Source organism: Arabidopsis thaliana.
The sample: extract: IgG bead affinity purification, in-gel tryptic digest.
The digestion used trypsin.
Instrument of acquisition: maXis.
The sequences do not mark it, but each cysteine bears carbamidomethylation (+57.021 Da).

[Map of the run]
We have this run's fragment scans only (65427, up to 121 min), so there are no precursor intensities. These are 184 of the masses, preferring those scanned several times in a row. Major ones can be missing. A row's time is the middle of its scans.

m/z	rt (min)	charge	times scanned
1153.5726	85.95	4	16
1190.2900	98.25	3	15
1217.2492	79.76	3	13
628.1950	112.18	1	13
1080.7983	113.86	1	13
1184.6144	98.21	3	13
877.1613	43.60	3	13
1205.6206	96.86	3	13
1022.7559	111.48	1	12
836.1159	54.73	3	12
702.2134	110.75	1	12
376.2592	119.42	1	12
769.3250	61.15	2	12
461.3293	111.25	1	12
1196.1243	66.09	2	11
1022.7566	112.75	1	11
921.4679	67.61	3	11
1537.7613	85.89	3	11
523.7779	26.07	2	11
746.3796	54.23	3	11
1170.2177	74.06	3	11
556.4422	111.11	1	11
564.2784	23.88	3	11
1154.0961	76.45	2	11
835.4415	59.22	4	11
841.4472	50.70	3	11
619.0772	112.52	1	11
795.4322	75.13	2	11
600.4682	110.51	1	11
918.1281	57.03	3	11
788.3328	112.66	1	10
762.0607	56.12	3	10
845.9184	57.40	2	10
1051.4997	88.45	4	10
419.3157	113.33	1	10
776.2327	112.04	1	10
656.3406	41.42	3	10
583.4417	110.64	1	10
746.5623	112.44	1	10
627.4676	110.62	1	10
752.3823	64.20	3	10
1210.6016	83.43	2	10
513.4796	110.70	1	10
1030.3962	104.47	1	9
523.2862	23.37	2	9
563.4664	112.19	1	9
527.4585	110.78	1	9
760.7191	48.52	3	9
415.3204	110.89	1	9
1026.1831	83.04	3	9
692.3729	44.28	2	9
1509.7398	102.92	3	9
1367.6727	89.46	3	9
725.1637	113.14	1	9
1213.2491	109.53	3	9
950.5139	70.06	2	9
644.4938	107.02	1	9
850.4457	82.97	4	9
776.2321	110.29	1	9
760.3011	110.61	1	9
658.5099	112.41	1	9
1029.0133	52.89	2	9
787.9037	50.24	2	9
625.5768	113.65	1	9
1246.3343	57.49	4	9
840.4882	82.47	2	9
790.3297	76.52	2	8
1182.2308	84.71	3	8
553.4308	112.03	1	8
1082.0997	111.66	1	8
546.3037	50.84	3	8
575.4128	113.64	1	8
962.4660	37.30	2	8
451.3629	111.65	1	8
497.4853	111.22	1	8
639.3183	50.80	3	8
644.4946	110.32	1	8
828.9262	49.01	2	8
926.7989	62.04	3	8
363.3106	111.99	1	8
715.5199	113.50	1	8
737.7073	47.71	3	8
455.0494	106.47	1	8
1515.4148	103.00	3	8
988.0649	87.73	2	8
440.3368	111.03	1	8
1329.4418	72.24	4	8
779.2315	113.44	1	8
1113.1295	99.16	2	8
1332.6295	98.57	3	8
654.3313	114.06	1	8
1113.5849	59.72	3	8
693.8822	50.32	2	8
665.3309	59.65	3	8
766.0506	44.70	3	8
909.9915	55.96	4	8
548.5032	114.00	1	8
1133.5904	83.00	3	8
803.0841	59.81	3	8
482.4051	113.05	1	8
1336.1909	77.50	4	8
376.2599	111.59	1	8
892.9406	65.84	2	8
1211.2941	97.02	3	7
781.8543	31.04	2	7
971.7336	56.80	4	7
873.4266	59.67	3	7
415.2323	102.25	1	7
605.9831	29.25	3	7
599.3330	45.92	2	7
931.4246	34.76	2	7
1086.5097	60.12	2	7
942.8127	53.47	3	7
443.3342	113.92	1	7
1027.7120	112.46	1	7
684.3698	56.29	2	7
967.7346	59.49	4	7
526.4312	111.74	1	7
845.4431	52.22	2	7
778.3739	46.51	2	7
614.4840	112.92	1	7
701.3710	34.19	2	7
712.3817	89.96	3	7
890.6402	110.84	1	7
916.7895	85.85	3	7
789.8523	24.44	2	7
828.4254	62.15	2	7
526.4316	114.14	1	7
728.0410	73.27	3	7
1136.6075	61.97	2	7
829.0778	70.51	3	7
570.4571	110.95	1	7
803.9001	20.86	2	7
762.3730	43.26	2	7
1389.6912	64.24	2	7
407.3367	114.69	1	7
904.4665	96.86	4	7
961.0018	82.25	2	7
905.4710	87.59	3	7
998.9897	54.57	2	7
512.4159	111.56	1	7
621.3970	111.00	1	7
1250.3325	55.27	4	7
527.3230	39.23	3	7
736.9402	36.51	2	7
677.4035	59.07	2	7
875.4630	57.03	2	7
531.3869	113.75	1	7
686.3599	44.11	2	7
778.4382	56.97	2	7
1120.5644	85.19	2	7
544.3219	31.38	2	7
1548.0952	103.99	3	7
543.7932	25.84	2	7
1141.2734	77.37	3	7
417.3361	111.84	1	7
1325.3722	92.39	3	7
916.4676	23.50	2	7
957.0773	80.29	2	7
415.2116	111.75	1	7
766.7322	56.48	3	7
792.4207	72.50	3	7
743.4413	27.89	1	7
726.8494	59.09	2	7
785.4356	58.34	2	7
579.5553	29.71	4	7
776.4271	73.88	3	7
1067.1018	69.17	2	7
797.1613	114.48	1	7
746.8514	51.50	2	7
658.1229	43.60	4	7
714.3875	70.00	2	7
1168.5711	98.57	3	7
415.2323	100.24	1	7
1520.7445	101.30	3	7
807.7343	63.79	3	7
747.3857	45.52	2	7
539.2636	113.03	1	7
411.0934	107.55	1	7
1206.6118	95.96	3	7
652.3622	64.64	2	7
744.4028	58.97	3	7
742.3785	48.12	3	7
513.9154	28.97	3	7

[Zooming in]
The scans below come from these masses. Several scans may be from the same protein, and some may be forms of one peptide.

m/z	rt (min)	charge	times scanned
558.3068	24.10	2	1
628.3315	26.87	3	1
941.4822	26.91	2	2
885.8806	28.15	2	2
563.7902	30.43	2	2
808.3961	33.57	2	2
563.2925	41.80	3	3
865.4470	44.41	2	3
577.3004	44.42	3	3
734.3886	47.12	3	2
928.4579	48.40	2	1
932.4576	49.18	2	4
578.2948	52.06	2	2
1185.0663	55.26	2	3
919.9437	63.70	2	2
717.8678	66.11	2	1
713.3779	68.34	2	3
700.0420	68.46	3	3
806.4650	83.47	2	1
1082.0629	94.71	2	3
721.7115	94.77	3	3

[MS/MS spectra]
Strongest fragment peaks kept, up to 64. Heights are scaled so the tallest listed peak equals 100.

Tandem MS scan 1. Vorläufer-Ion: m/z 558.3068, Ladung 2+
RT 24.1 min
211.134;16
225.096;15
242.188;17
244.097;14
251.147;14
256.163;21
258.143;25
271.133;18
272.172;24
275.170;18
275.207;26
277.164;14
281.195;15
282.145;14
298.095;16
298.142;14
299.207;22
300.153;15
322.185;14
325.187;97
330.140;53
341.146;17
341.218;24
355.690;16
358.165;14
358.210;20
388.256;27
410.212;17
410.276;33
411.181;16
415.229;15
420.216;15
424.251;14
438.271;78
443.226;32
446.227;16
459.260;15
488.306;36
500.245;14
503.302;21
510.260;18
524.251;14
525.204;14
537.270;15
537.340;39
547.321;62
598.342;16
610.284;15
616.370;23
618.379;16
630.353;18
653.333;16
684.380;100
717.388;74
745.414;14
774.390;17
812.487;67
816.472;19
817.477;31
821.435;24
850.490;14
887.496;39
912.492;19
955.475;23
Identified fragments: 258.143 = y3-NH3, 275.170 = y3, 282.145 = b3-H2O, 300.153 = b3, 388.256 = y4, 630.353 = y6, 717.388 = y7, 816.472 = y8, 887.496 = y9, 912.492 = b9
ID: EVAVSQNIAGK (confidence 99%)
Source protein: Kinesin-like protein KIN-5C (KIN5C, P82266)

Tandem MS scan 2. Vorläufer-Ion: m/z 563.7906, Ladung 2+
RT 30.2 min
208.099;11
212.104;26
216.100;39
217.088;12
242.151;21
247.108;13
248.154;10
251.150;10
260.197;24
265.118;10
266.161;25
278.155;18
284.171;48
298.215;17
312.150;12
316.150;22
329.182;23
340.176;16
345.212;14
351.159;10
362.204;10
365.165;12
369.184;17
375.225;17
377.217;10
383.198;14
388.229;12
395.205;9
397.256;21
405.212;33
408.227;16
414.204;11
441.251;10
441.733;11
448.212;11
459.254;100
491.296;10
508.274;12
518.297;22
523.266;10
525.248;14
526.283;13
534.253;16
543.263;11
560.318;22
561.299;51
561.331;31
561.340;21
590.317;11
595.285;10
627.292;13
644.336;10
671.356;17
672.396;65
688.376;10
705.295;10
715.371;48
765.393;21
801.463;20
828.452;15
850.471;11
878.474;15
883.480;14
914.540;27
Identified fragments: 216.100 = a2, 260.197 = y2, 375.225 = y3, 672.396 = y6, 883.480 = y8
ID: ENPNPSLDLK (confidence 90%)
Source protein: DUF1279 domain-containing protein (At2g20940, A0A384KKL9)

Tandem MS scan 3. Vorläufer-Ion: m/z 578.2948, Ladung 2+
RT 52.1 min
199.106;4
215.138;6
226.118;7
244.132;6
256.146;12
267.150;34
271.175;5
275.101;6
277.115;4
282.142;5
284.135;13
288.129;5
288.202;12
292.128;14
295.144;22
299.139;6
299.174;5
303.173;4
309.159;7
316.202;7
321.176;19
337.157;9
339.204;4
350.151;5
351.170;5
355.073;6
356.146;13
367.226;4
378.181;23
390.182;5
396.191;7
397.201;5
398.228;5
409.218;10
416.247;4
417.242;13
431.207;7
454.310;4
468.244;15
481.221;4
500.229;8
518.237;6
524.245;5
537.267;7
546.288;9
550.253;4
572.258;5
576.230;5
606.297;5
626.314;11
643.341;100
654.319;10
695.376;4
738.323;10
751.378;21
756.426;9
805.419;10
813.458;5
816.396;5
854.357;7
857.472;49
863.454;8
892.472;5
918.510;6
Identified fragments: 275.101 = b2-NH3, 292.128 = b2, 321.176 = y3, 468.244 = y4, 654.319 = y5, 751.378 = y6
ID: YQIPWFSSK (confidence 90%)
Source protein: DUF1279 domain-containing protein (At2g20940, A0A384KKL9)

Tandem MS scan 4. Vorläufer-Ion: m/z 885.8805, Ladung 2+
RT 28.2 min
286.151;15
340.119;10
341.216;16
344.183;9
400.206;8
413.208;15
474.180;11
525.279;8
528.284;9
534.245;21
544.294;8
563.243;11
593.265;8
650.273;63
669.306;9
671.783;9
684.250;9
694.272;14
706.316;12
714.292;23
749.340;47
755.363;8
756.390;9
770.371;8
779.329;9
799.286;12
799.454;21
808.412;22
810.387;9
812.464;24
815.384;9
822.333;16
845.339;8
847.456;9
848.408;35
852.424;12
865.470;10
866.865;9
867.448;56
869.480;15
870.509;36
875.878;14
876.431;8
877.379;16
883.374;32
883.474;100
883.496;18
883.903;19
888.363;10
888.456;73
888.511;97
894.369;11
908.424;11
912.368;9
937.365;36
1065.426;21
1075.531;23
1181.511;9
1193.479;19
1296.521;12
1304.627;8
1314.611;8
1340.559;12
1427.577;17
Identified fragments: 344.183 = b3, 413.208 = b4-H2O, 534.245 = y4, 694.272 = y5, 714.292 = y11 2+, 822.333 = y6, 877.379 = precursor-NH3 2+, 937.365 = y7, 1065.426 = y8, 1193.479 = y9, 1340.559 = y10, 1427.577 = y11
ID: TLESFQQDQCCQAR (confidence 99%)
Source protein: Kinesin-like protein KIN-5C (KIN5C, P82266)

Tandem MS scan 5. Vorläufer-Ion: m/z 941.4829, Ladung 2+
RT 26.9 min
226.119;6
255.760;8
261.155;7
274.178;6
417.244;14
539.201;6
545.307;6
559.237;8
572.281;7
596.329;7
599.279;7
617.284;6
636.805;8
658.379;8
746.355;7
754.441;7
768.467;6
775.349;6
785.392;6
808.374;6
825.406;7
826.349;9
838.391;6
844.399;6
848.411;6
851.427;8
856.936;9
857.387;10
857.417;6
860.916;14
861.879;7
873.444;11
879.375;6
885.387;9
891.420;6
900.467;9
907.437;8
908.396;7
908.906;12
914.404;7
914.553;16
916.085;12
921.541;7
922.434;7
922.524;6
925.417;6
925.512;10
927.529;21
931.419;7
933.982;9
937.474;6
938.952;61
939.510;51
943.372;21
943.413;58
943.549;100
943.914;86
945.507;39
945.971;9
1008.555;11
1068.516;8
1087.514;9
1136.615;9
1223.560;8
Identified fragments: 261.155 = y2, 417.244 = y4, 545.307 = y5, 658.379 = y6, 746.355 = b7, 857.387 = b8-NH3, 1008.555 = y9, 1087.514 = b10, 1136.615 = y10
ID: VASCLSQQNVHLQGVNK (confidence 90%)
Source protein: Kinesin-like protein KIN-5C (KIN5C, P82266)

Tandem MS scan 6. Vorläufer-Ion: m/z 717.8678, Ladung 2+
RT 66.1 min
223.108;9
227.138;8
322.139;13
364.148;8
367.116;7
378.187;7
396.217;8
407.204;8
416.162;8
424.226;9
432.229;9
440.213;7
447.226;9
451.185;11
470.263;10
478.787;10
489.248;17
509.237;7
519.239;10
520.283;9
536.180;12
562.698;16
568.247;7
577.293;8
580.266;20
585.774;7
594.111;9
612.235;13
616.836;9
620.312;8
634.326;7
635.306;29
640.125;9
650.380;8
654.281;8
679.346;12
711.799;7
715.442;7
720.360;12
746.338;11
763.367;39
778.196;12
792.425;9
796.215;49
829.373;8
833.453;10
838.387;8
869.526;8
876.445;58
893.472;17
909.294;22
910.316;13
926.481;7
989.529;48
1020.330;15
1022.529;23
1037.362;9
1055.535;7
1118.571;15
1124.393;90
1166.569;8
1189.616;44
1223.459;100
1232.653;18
Identified fragments: 580.266 = y4, 616.836 = y10 2+, 679.346 = y5, 792.425 = y6, 876.445 = y7-NH3, 893.472 = y7, 1022.529 = y8, 1118.571 = y9-NH3, 1232.653 = y10
ID: AMPIETLVEEFR (confidence 99%)
Source protein: Kinesin-like protein KIN-5C (KIN5C, P82266)

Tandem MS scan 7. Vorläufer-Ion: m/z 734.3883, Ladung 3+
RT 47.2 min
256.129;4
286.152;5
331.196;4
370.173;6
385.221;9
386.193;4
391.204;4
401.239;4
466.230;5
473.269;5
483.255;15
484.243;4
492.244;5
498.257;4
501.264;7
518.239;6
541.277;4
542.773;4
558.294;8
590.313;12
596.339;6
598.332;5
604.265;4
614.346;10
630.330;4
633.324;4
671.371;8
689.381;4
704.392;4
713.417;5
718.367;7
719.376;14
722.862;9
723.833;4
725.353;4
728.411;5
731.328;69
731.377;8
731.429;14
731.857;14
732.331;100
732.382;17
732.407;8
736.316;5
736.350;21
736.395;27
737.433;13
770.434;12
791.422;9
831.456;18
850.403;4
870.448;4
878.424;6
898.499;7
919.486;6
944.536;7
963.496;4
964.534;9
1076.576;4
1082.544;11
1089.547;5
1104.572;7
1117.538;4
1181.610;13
Identified fragments: 558.294 = b5, 590.313 = y5, 671.371 = b6, 718.367 = y6, 770.434 = b7, 831.456 = y7, 898.499 = b8, 944.536 = y8, 963.496 = b17 2+, 1104.572 = y9
ID: KSENVLVQQACILQSNLEK (confidence 90%)
Source protein: Kinesin-like protein KIN-5C (KIN5C, P82266)

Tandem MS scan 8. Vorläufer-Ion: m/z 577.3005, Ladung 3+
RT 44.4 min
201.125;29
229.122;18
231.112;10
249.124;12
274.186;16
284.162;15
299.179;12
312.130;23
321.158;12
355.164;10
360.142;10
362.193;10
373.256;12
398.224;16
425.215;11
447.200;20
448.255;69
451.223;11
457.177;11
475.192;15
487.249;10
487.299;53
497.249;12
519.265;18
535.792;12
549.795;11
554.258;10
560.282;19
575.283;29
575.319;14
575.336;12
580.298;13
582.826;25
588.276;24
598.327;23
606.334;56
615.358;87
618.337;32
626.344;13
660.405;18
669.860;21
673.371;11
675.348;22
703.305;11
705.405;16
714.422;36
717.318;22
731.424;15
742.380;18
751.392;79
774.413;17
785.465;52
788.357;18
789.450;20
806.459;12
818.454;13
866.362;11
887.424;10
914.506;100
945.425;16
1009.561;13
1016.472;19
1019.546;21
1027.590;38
Identified fragments: 201.125 = a2, 274.186 = y2, 312.130 = int SSH, 373.256 = y3, 425.215 = int SSHL, 475.192 = int YSSH, 487.299 = y4, 582.826 = y10 2+, 598.327 = y5-NH3, 615.358 = y5, 626.344 = y11 2+, 669.860 = y12 2+, 703.305 = b6, 714.422 = y6, 742.380 = y13-H2O 2+, 751.392 = y13 2+, 785.465 = y7, 914.506 = y8, 945.425 = b8, 1016.472 = b9, 1027.590 = y9
ID: DLYSSHLEAVQNVVR (confidence 99%)
Source protein: Kinesin-like protein KIN-5C (KIN5C, P82266)

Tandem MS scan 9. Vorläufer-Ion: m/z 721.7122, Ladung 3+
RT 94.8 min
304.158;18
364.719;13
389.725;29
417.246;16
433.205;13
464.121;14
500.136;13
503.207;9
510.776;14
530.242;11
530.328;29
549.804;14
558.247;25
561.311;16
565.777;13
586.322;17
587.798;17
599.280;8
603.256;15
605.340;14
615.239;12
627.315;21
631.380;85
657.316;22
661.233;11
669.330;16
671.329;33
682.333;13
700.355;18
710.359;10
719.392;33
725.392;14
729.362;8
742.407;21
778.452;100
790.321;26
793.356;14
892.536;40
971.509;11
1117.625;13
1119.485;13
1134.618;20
Identified fragments: 304.158 = y2, 389.725 = y6 2+, 417.246 = y3, 530.328 = y4, 558.247 = b5, 631.380 = y5, 671.329 = b6, 778.452 = y6, 1134.618 = y9
ID: GLEEEIVTSANEIFTLLER (confidence 90%)
Source protein: Kinesin-like protein KIN-5C (KIN5C, P82266)

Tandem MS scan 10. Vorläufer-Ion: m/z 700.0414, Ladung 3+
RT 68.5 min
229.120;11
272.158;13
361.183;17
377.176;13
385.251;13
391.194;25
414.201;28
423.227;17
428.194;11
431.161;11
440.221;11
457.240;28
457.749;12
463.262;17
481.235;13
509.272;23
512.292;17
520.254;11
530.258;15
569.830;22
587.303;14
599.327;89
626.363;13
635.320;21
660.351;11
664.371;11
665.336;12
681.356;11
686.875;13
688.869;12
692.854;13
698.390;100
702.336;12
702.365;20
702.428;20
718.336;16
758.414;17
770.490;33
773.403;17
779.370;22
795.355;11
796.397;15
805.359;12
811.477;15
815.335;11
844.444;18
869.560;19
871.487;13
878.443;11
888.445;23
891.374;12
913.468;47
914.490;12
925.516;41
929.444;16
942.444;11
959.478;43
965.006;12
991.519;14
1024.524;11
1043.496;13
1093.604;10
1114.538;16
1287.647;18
Identified fragments: 463.262 = y8 2+, 512.292 = y4, 587.303 = b11 2+, 599.327 = y5, 635.320 = b12-H2O 2+, 681.356 = y6-NH3, 698.390 = y6, 773.403 = b7, 811.477 = y7, 844.444 = b8, 925.516 = y8, 942.444 = b9-NH3, 959.478 = b9, 1287.647 = b12
ID: SDTDKLIADLTNLVSSHIR (confidence 90%)
Source protein: Kinesin-like protein KIN-5C (KIN5C, P82266)

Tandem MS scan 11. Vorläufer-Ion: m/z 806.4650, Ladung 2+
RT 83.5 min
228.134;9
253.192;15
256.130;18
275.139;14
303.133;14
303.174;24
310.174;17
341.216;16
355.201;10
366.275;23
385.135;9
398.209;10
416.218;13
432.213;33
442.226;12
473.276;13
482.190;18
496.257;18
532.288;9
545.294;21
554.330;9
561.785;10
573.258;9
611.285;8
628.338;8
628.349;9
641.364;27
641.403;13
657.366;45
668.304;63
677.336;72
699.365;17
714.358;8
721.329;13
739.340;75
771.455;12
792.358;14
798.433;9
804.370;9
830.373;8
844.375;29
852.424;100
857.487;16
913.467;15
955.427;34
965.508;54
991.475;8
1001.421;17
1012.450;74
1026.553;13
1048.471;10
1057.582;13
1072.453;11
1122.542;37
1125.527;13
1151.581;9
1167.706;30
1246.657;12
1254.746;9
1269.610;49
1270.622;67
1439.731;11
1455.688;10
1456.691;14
Identified fragments: 303.174 = y2, 432.213 = y3, 545.294 = y4, 798.433 = b7, 1057.582 = y8
ID: ALLEKDQLRIEQR (confidence 50%)
Source protein: Type I inositol polyphosphate 5-phosphatase 4 (IP5P4, Q8GTS0), if the peptide is right
Probable second peptide in the scan: IPVPFSPPDGDFWLLAGDWYK (3+, m/z 807.40): 310.174 = y2, 554.330 = b5, 641.364 = b6, 1122.542 = b11, 1151.581 = y9, 1269.610 = b12, 1455.688 = b13

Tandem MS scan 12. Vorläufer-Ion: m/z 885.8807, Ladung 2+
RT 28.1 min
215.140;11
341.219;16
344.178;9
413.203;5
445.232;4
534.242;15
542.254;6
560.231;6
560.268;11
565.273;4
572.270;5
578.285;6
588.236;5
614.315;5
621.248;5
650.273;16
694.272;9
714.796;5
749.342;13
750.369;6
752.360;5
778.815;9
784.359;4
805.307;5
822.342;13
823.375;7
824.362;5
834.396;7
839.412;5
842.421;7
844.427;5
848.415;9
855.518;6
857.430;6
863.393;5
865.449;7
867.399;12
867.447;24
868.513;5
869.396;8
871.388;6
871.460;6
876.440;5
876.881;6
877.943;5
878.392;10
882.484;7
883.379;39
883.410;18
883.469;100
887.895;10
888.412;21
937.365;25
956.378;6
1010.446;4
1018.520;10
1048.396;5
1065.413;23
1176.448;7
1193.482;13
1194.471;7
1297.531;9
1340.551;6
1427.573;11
Same precursor as scan 4 and at about the same time. Shared peaks include that scan's y4, y5, y6, y7, y8, y9, y10 and y11.
Identified fragments: 215.140 = b2, 344.178 = b3, 413.203 = b4-H2O, 534.242 = y4, 560.268 = b5-H2O, 578.285 = b5, 588.236 = y9-H2O 2+, 694.272 = y5, 778.815 = y12 2+, 805.307 = y6-NH3, 822.342 = y6, 834.396 = b7, 876.881 = precursor-H2O 2+, 937.365 = y7, 1048.396 = y8-NH3, 1065.413 = y8, 1176.448 = y9-NH3, 1193.482 = y9, 1340.551 = y10, 1427.573 = y11
ID: TLESFQQDQCCQAR (confidence 99%)
Source protein: Kinesin-like protein KIN-5C (KIN5C, P82266)

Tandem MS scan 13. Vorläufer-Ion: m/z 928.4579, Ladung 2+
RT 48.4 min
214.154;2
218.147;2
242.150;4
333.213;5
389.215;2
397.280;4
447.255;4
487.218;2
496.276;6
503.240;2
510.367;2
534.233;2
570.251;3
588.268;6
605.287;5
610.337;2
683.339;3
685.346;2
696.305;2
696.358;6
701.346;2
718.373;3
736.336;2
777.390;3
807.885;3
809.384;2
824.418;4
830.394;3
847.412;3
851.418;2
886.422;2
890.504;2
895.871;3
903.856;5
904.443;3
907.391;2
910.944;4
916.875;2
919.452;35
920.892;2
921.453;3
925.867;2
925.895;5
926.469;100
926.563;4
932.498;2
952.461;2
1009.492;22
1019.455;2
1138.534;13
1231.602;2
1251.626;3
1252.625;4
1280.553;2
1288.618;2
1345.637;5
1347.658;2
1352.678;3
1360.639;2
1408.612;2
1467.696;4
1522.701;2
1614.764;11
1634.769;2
Identified fragments: 214.154 = a2, 242.150 = b2, 333.213 = y3, 389.215 = b3, 487.218 = b4-NH3, 496.276 = y4, 588.268 = b5-NH3, 605.287 = b5, 696.358 = y6, 701.346 = b6-NH3, 718.373 = b6, 807.885 = y14 2+, 824.418 = y7, 830.394 = b7-NH3, 847.412 = b7, 886.422 = b8-H2O, 904.443 = b8, 919.452 = precursor-H2O 2+, 952.461 = y8, 1009.492 = y9, 1138.534 = y10, 1231.602 = b11, 1251.626 = y11, 1252.625 = y11 M+1, 1352.678 = y12, 1360.639 = b12, 1467.696 = y13, 1614.764 = y14
ID: QIFDTLEGQQAEYSVK (confidence 99%)
Source protein: Kinesin-like protein KIN-5C (KIN5C, P82266)
Probable second peptide in the scan: IVALIGGPCSEGPGTIVSK (2+, m/z 928.00): 397.280 = b4, 510.367 = b5, 1288.618 = y13, 1345.637 = y14

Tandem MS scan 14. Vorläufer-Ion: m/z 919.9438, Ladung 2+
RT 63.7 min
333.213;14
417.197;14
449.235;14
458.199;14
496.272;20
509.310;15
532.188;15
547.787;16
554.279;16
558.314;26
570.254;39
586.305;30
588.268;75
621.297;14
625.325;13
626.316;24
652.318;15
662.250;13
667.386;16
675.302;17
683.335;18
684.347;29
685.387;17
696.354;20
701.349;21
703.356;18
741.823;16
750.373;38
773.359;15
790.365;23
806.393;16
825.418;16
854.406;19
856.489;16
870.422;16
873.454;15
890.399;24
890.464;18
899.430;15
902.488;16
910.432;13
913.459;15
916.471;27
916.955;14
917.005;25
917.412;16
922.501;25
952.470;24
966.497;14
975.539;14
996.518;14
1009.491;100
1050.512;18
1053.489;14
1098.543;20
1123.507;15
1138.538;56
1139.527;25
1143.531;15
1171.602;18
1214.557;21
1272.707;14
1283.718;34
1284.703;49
Compared with scan 13, this peptide measures about 17.03 Da lighter. Shared peaks include that scan's y3, y4, y6, y8, y9 and y10. Moved by the same mass: that scan's b5 to 588.268, b6 to 701.349, b11 to 1214.557.
Identified fragments: 333.213 = y3, 496.272 = y4, 570.254 = b5-H2O, 588.268 = b5, 625.325 = y5, 626.316 = y11 2+, 683.335 = b6-H2O, 696.354 = y6, 701.349 = b6, 806.393 = y7-H2O, 952.470 = y8, 1009.491 = y9, 1138.538 = y10, 1143.531 = b10, 1214.557 = b11
ID: [-17.0265]-QIFDTLEGQQAEYSVK (confidence 99%)
Source protein: Kinesin-like protein KIN-5C (KIN5C, P82266)

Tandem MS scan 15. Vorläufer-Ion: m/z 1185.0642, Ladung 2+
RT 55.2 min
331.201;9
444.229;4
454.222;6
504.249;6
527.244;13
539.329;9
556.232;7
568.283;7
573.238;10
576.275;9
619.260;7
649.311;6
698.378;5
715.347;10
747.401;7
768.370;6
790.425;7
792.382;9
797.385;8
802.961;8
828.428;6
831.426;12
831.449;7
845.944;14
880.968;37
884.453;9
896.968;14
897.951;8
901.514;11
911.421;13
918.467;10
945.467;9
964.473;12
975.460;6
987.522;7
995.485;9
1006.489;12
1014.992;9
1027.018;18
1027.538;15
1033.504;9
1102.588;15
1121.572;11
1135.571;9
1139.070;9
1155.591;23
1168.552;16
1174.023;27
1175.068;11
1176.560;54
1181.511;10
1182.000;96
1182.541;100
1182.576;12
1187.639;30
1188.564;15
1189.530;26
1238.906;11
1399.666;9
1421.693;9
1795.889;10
Identified fragments: nothing assigned
ID: unknown

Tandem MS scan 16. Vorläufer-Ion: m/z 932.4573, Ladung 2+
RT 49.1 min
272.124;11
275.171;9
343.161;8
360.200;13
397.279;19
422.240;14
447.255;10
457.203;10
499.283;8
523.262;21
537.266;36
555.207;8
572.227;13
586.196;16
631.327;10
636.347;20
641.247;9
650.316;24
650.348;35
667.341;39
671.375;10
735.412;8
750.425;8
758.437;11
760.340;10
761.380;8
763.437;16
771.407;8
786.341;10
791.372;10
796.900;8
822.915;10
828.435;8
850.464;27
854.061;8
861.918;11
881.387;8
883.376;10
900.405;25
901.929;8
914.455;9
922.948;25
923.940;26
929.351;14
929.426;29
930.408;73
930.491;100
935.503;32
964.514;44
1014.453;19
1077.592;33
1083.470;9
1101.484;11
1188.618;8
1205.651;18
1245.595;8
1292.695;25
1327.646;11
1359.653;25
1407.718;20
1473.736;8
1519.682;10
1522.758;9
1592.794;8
Identified fragments: 272.124 = b3, 275.171 = y2, 343.161 = b4, 422.240 = y3, 457.203 = b5, 537.266 = y4, 555.207 = b6-NH3, 572.227 = b6, 641.247 = b7-H2O, 650.348 = y5, 761.380 = y13 2+, 763.437 = y6, 796.900 = y14 2+, 850.464 = y7, 883.376 = b9-NH3, 900.405 = b9, 923.940 = precursor-NH3 2+, 964.514 = y8, 1014.453 = b10, 1077.592 = y9, 1083.470 = b11-H2O, 1101.484 = b11, 1188.618 = y10-NH3, 1205.651 = y10, 1292.695 = y11, 1327.646 = b13, 1407.718 = y12, 1592.794 = y14
ID: AAEANDSQINSIIDFQK (confidence 99%)
Source protein: Kinesin-like protein KIN-5C (KIN5C, P82266)

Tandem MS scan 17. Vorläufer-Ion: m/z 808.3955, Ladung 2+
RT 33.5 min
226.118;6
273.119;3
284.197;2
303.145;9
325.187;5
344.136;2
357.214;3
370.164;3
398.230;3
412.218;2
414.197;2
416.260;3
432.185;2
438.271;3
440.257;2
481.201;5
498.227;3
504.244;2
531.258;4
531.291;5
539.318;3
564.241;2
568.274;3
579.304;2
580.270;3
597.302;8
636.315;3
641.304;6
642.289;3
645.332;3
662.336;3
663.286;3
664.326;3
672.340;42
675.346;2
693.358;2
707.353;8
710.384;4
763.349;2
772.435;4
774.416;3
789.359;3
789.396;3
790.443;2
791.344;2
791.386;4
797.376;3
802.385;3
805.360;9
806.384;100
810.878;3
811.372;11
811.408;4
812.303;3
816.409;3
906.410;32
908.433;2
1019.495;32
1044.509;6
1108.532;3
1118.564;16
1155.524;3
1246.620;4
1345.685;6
Identified fragments: 273.119 = b3, 325.187 = int PQV, 416.260 = y3, 438.271 = int PQVL, 481.201 = b5-NH3, 498.227 = b5, 531.291 = y4, 539.318 = int PQVLT, 580.270 = b6-NH3, 597.302 = b6, 645.332 = y5, 672.340 = y11 2+, 693.358 = b7-NH3, 710.384 = b7, 805.360 = y6, 906.410 = y7, 1019.495 = y8, 1118.564 = y9, 1246.620 = y10
ID: SNAPQVLTCNDLQR (confidence 99%)
Source protein: Kinesin-like protein KIN-5C (KIN5C, P82266)

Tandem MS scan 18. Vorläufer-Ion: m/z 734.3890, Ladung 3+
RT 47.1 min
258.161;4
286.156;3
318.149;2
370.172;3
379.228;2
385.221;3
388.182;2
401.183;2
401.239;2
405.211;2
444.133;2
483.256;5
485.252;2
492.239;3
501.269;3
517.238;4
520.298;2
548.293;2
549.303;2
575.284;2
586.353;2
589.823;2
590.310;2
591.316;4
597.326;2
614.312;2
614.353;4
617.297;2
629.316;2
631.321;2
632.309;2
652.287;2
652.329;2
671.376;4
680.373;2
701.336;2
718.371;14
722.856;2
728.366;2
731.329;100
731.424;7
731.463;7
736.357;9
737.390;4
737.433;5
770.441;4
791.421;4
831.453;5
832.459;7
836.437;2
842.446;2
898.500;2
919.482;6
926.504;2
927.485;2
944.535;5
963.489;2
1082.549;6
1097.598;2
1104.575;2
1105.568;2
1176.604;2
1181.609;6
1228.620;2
Same precursor as scan 7 and at about the same time. The peaks in common include that scan's b6, b7, b8, y5, y6, y7, y8 and y9.
Identified fragments: 549.303 = b10 2+, 590.310 = y5, 629.316 = b11 2+, 652.329 = y11 2+, 671.376 = b6, 701.336 = y6-NH3, 718.371 = y6, 770.441 = b7, 831.453 = y7, 898.500 = b8, 944.535 = y8, 1097.598 = b10, 1104.575 = y9, 1105.568 = y9 M+1
ID: KSENVLVQQACILQSNLEK (confidence 90%)
Source protein: Kinesin-like protein KIN-5C (KIN5C, P82266)

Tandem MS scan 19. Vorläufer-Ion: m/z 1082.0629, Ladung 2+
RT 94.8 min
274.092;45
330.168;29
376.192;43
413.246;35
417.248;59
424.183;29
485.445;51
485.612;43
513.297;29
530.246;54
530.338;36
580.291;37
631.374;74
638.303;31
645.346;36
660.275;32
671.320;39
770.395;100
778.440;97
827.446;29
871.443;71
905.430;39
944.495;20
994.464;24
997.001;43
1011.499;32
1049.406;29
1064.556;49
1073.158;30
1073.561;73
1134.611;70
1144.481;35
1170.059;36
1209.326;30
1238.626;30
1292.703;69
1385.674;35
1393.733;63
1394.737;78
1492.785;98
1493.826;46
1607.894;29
The same neutral mass as scan 9, in a different charge state and at about the same time. Shared peaks include scan 9's b6, y3, y4, y5, y6 and y9.
Identified fragments: 417.248 = y3, 513.297 = y4-NH3, 530.338 = y4, 631.374 = y5, 671.320 = b6, 770.395 = b7, 778.440 = y6, 871.443 = b8, 997.001 = y17 2+, 1011.499 = b10-H2O, 1073.561 = precursor-NH3 2+, 1134.611 = y9, 1292.703 = y11, 1385.674 = b13, 1393.733 = y12, 1394.737 = y12 M+1, 1492.785 = y13
ID: GLEEEIVTSANEIFTLLER (confidence 99%)
Source protein: Kinesin-like protein KIN-5C (KIN5C, P82266)

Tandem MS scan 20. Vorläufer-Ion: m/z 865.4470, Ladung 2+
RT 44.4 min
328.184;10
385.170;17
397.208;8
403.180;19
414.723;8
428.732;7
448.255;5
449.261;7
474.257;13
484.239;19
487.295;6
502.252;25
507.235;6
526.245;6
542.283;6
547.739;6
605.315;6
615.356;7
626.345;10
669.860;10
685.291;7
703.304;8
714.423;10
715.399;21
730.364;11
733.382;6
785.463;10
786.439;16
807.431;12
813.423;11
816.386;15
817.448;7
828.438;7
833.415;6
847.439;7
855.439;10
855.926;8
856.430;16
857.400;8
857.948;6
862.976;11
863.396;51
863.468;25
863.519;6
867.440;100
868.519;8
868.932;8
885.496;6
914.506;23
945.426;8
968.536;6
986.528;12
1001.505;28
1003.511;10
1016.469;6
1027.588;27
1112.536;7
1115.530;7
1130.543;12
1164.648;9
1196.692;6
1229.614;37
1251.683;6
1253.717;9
The same neutral mass as scan 8, at another charge and at about the same time. Recurring here: that scan's y4, y5, y6, y7, y8, y9, y11 2+ and y12 2+.
Identified fragments: 487.295 = y4, 615.356 = y5, 626.345 = y11 2+, 669.860 = y12 2+, 685.291 = b6-H2O, 703.304 = b6, 714.423 = y6, 785.463 = y7, 816.386 = b7, 914.506 = y8, 945.426 = b8, 1016.469 = b9, 1027.588 = y9, 1115.530 = b10, 1164.648 = y10, 1251.683 = y11
ID: DLYSSHLEAVQNVVR (confidence 99%)
Source protein: Kinesin-like protein KIN-5C (KIN5C, P82266)

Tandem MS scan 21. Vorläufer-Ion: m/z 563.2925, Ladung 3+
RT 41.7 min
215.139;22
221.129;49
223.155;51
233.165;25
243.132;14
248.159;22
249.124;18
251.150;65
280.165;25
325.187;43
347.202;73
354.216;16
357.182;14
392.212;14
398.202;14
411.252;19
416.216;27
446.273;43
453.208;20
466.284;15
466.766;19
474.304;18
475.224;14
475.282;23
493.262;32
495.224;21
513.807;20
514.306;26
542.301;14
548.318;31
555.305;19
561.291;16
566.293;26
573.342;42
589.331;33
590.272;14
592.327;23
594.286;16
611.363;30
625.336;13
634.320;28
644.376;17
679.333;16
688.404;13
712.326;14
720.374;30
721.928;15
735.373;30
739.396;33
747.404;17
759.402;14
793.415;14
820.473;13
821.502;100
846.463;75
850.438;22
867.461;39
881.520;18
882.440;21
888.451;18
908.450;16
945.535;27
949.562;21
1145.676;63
Identified fragments: 221.129 = a2, 248.159 = y2, 249.124 = b2, 475.282 = y4, 589.331 = y5, 688.404 = y6, 720.374 = y13 2+, 846.463 = y8, 945.535 = y9
ID: TFLDEHVSAVNNLTK (confidence 99%)
Source protein: Kinesin-like protein KIN-5C (KIN5C, P82266)

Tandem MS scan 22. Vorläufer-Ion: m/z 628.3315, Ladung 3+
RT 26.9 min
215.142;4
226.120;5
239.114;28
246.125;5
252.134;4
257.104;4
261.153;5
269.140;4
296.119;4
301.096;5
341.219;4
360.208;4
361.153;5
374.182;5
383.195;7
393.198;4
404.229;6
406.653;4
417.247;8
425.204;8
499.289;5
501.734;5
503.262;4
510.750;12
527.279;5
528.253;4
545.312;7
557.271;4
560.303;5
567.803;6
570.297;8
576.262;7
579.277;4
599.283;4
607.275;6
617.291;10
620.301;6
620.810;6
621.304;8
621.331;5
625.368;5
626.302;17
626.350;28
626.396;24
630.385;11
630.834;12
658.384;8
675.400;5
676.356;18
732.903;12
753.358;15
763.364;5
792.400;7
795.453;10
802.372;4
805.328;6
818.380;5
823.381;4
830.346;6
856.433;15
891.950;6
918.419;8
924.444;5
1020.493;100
Identified fragments: 261.153 = y2, 417.247 = y4, 545.312 = y5, 560.303 = y10-NH3 2+, 658.384 = y6, 676.356 = y12 2+, 732.903 = y13 2+, 753.358 = b14-NH3 2+, 795.453 = y7, 856.433 = y15 2+, 891.950 = y16 2+
ID: VASCLSQQNVHLQGVNK at M+1 (confidence 90%)
Source protein: Kinesin-like protein KIN-5C (KIN5C, P82266)

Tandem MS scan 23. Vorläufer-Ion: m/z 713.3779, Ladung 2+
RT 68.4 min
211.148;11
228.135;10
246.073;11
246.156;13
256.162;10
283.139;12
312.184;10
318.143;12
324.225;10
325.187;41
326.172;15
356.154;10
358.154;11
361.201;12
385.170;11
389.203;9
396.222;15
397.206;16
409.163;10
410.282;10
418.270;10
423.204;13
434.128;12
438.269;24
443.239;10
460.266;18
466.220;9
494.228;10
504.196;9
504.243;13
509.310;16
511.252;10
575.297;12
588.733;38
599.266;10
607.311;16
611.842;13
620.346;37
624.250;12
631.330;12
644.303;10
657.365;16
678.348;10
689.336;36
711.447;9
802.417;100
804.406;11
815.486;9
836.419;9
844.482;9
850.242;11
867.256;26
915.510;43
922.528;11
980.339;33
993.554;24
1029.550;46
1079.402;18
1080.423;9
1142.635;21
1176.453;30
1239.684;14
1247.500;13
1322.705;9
Identified fragments: 325.187 = int PLN, 326.172 = int DPL, 361.201 = y2, 397.206 = b4, 438.269 = int PLNI, 443.239 = y3-NH3, 460.266 = y3, 494.228 = b5-NH3, 511.252 = b5, 575.297 = y4, 607.311 = b6-NH3, 611.842 = y10-NH3 2+, 620.346 = y10 2+, 689.336 = y5, 802.417 = y6, 915.510 = y7, 1029.550 = y8, 1142.635 = y9, 1239.684 = y10
ID: ADPLNILNDVWR (confidence 99%)
Source protein: tRNA wybutosine-synthesizing protein 2/3/4 (At4g04670, Q8W4K1)

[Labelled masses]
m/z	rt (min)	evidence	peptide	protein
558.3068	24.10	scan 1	EVAVSQNIAGK	KIN5C
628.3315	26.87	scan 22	VASCLSQQNVHLQGVNK at M+1	KIN5C
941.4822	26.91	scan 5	VASCLSQQNVHLQGVNK	KIN5C
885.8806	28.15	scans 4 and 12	TLESFQQDQCCQAR	KIN5C
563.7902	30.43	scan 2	ENPNPSLDLK	DUF1279 domain-containing protein (A0A384KKL9)
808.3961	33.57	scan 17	SNAPQVLTCNDLQR	KIN5C
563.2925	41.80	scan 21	TFLDEHVSAVNNLTK	KIN5C
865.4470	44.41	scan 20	DLYSSHLEAVQNVVR	KIN5C
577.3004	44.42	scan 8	DLYSSHLEAVQNVVR	KIN5C
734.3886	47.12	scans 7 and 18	KSENVLVQQACILQSNLEK	KIN5C
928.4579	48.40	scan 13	QIFDTLEGQQAEYSVK	KIN5C
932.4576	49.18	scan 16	AAEANDSQINSIIDFQK	KIN5C
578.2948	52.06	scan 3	YQIPWFSSK	DUF1279 domain-containing protein (A0A384KKL9)
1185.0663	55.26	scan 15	unlabelled	-
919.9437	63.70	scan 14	[-17.0265]-QIFDTLEGQQAEYSVK	KIN5C
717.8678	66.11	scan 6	AMPIETLVEEFR	KIN5C
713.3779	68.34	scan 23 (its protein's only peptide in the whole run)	ADPLNILNDVWR	At4g04670 (rests on one peptide)
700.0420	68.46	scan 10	SDTDKLIADLTNLVSSHIR	KIN5C
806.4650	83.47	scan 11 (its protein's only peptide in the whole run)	ALLEKDQLRIEQR (uncertain)	IP5P4, if the peptide is right (rests on one peptide)
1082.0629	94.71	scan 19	GLEEEIVTSANEIFTLLER	KIN5C
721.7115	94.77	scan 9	GLEEEIVTSANEIFTLLER	KIN5C

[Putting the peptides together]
- Scans 1, 4, 5, 6, 7, 8, 9, 10, 12, 13, 14, 16, 17, 18, 19, 20, 21 and 22: 12 peptides of Kinesin-like protein KIN-5C (KIN5C, P82266). These scans cover residues 29-53, 136-151, 198-216, 494-512, 556-572, 597-611, 707-723, 731-749, 771-785, 916-929 and 971-982 of its 1009 residues.
- Scans 2 and 3: 2 peptides of DUF1279 domain-containing protein (At2g20940, A0A384KKL9). These scans cover residues 48-66 of its 129 residues.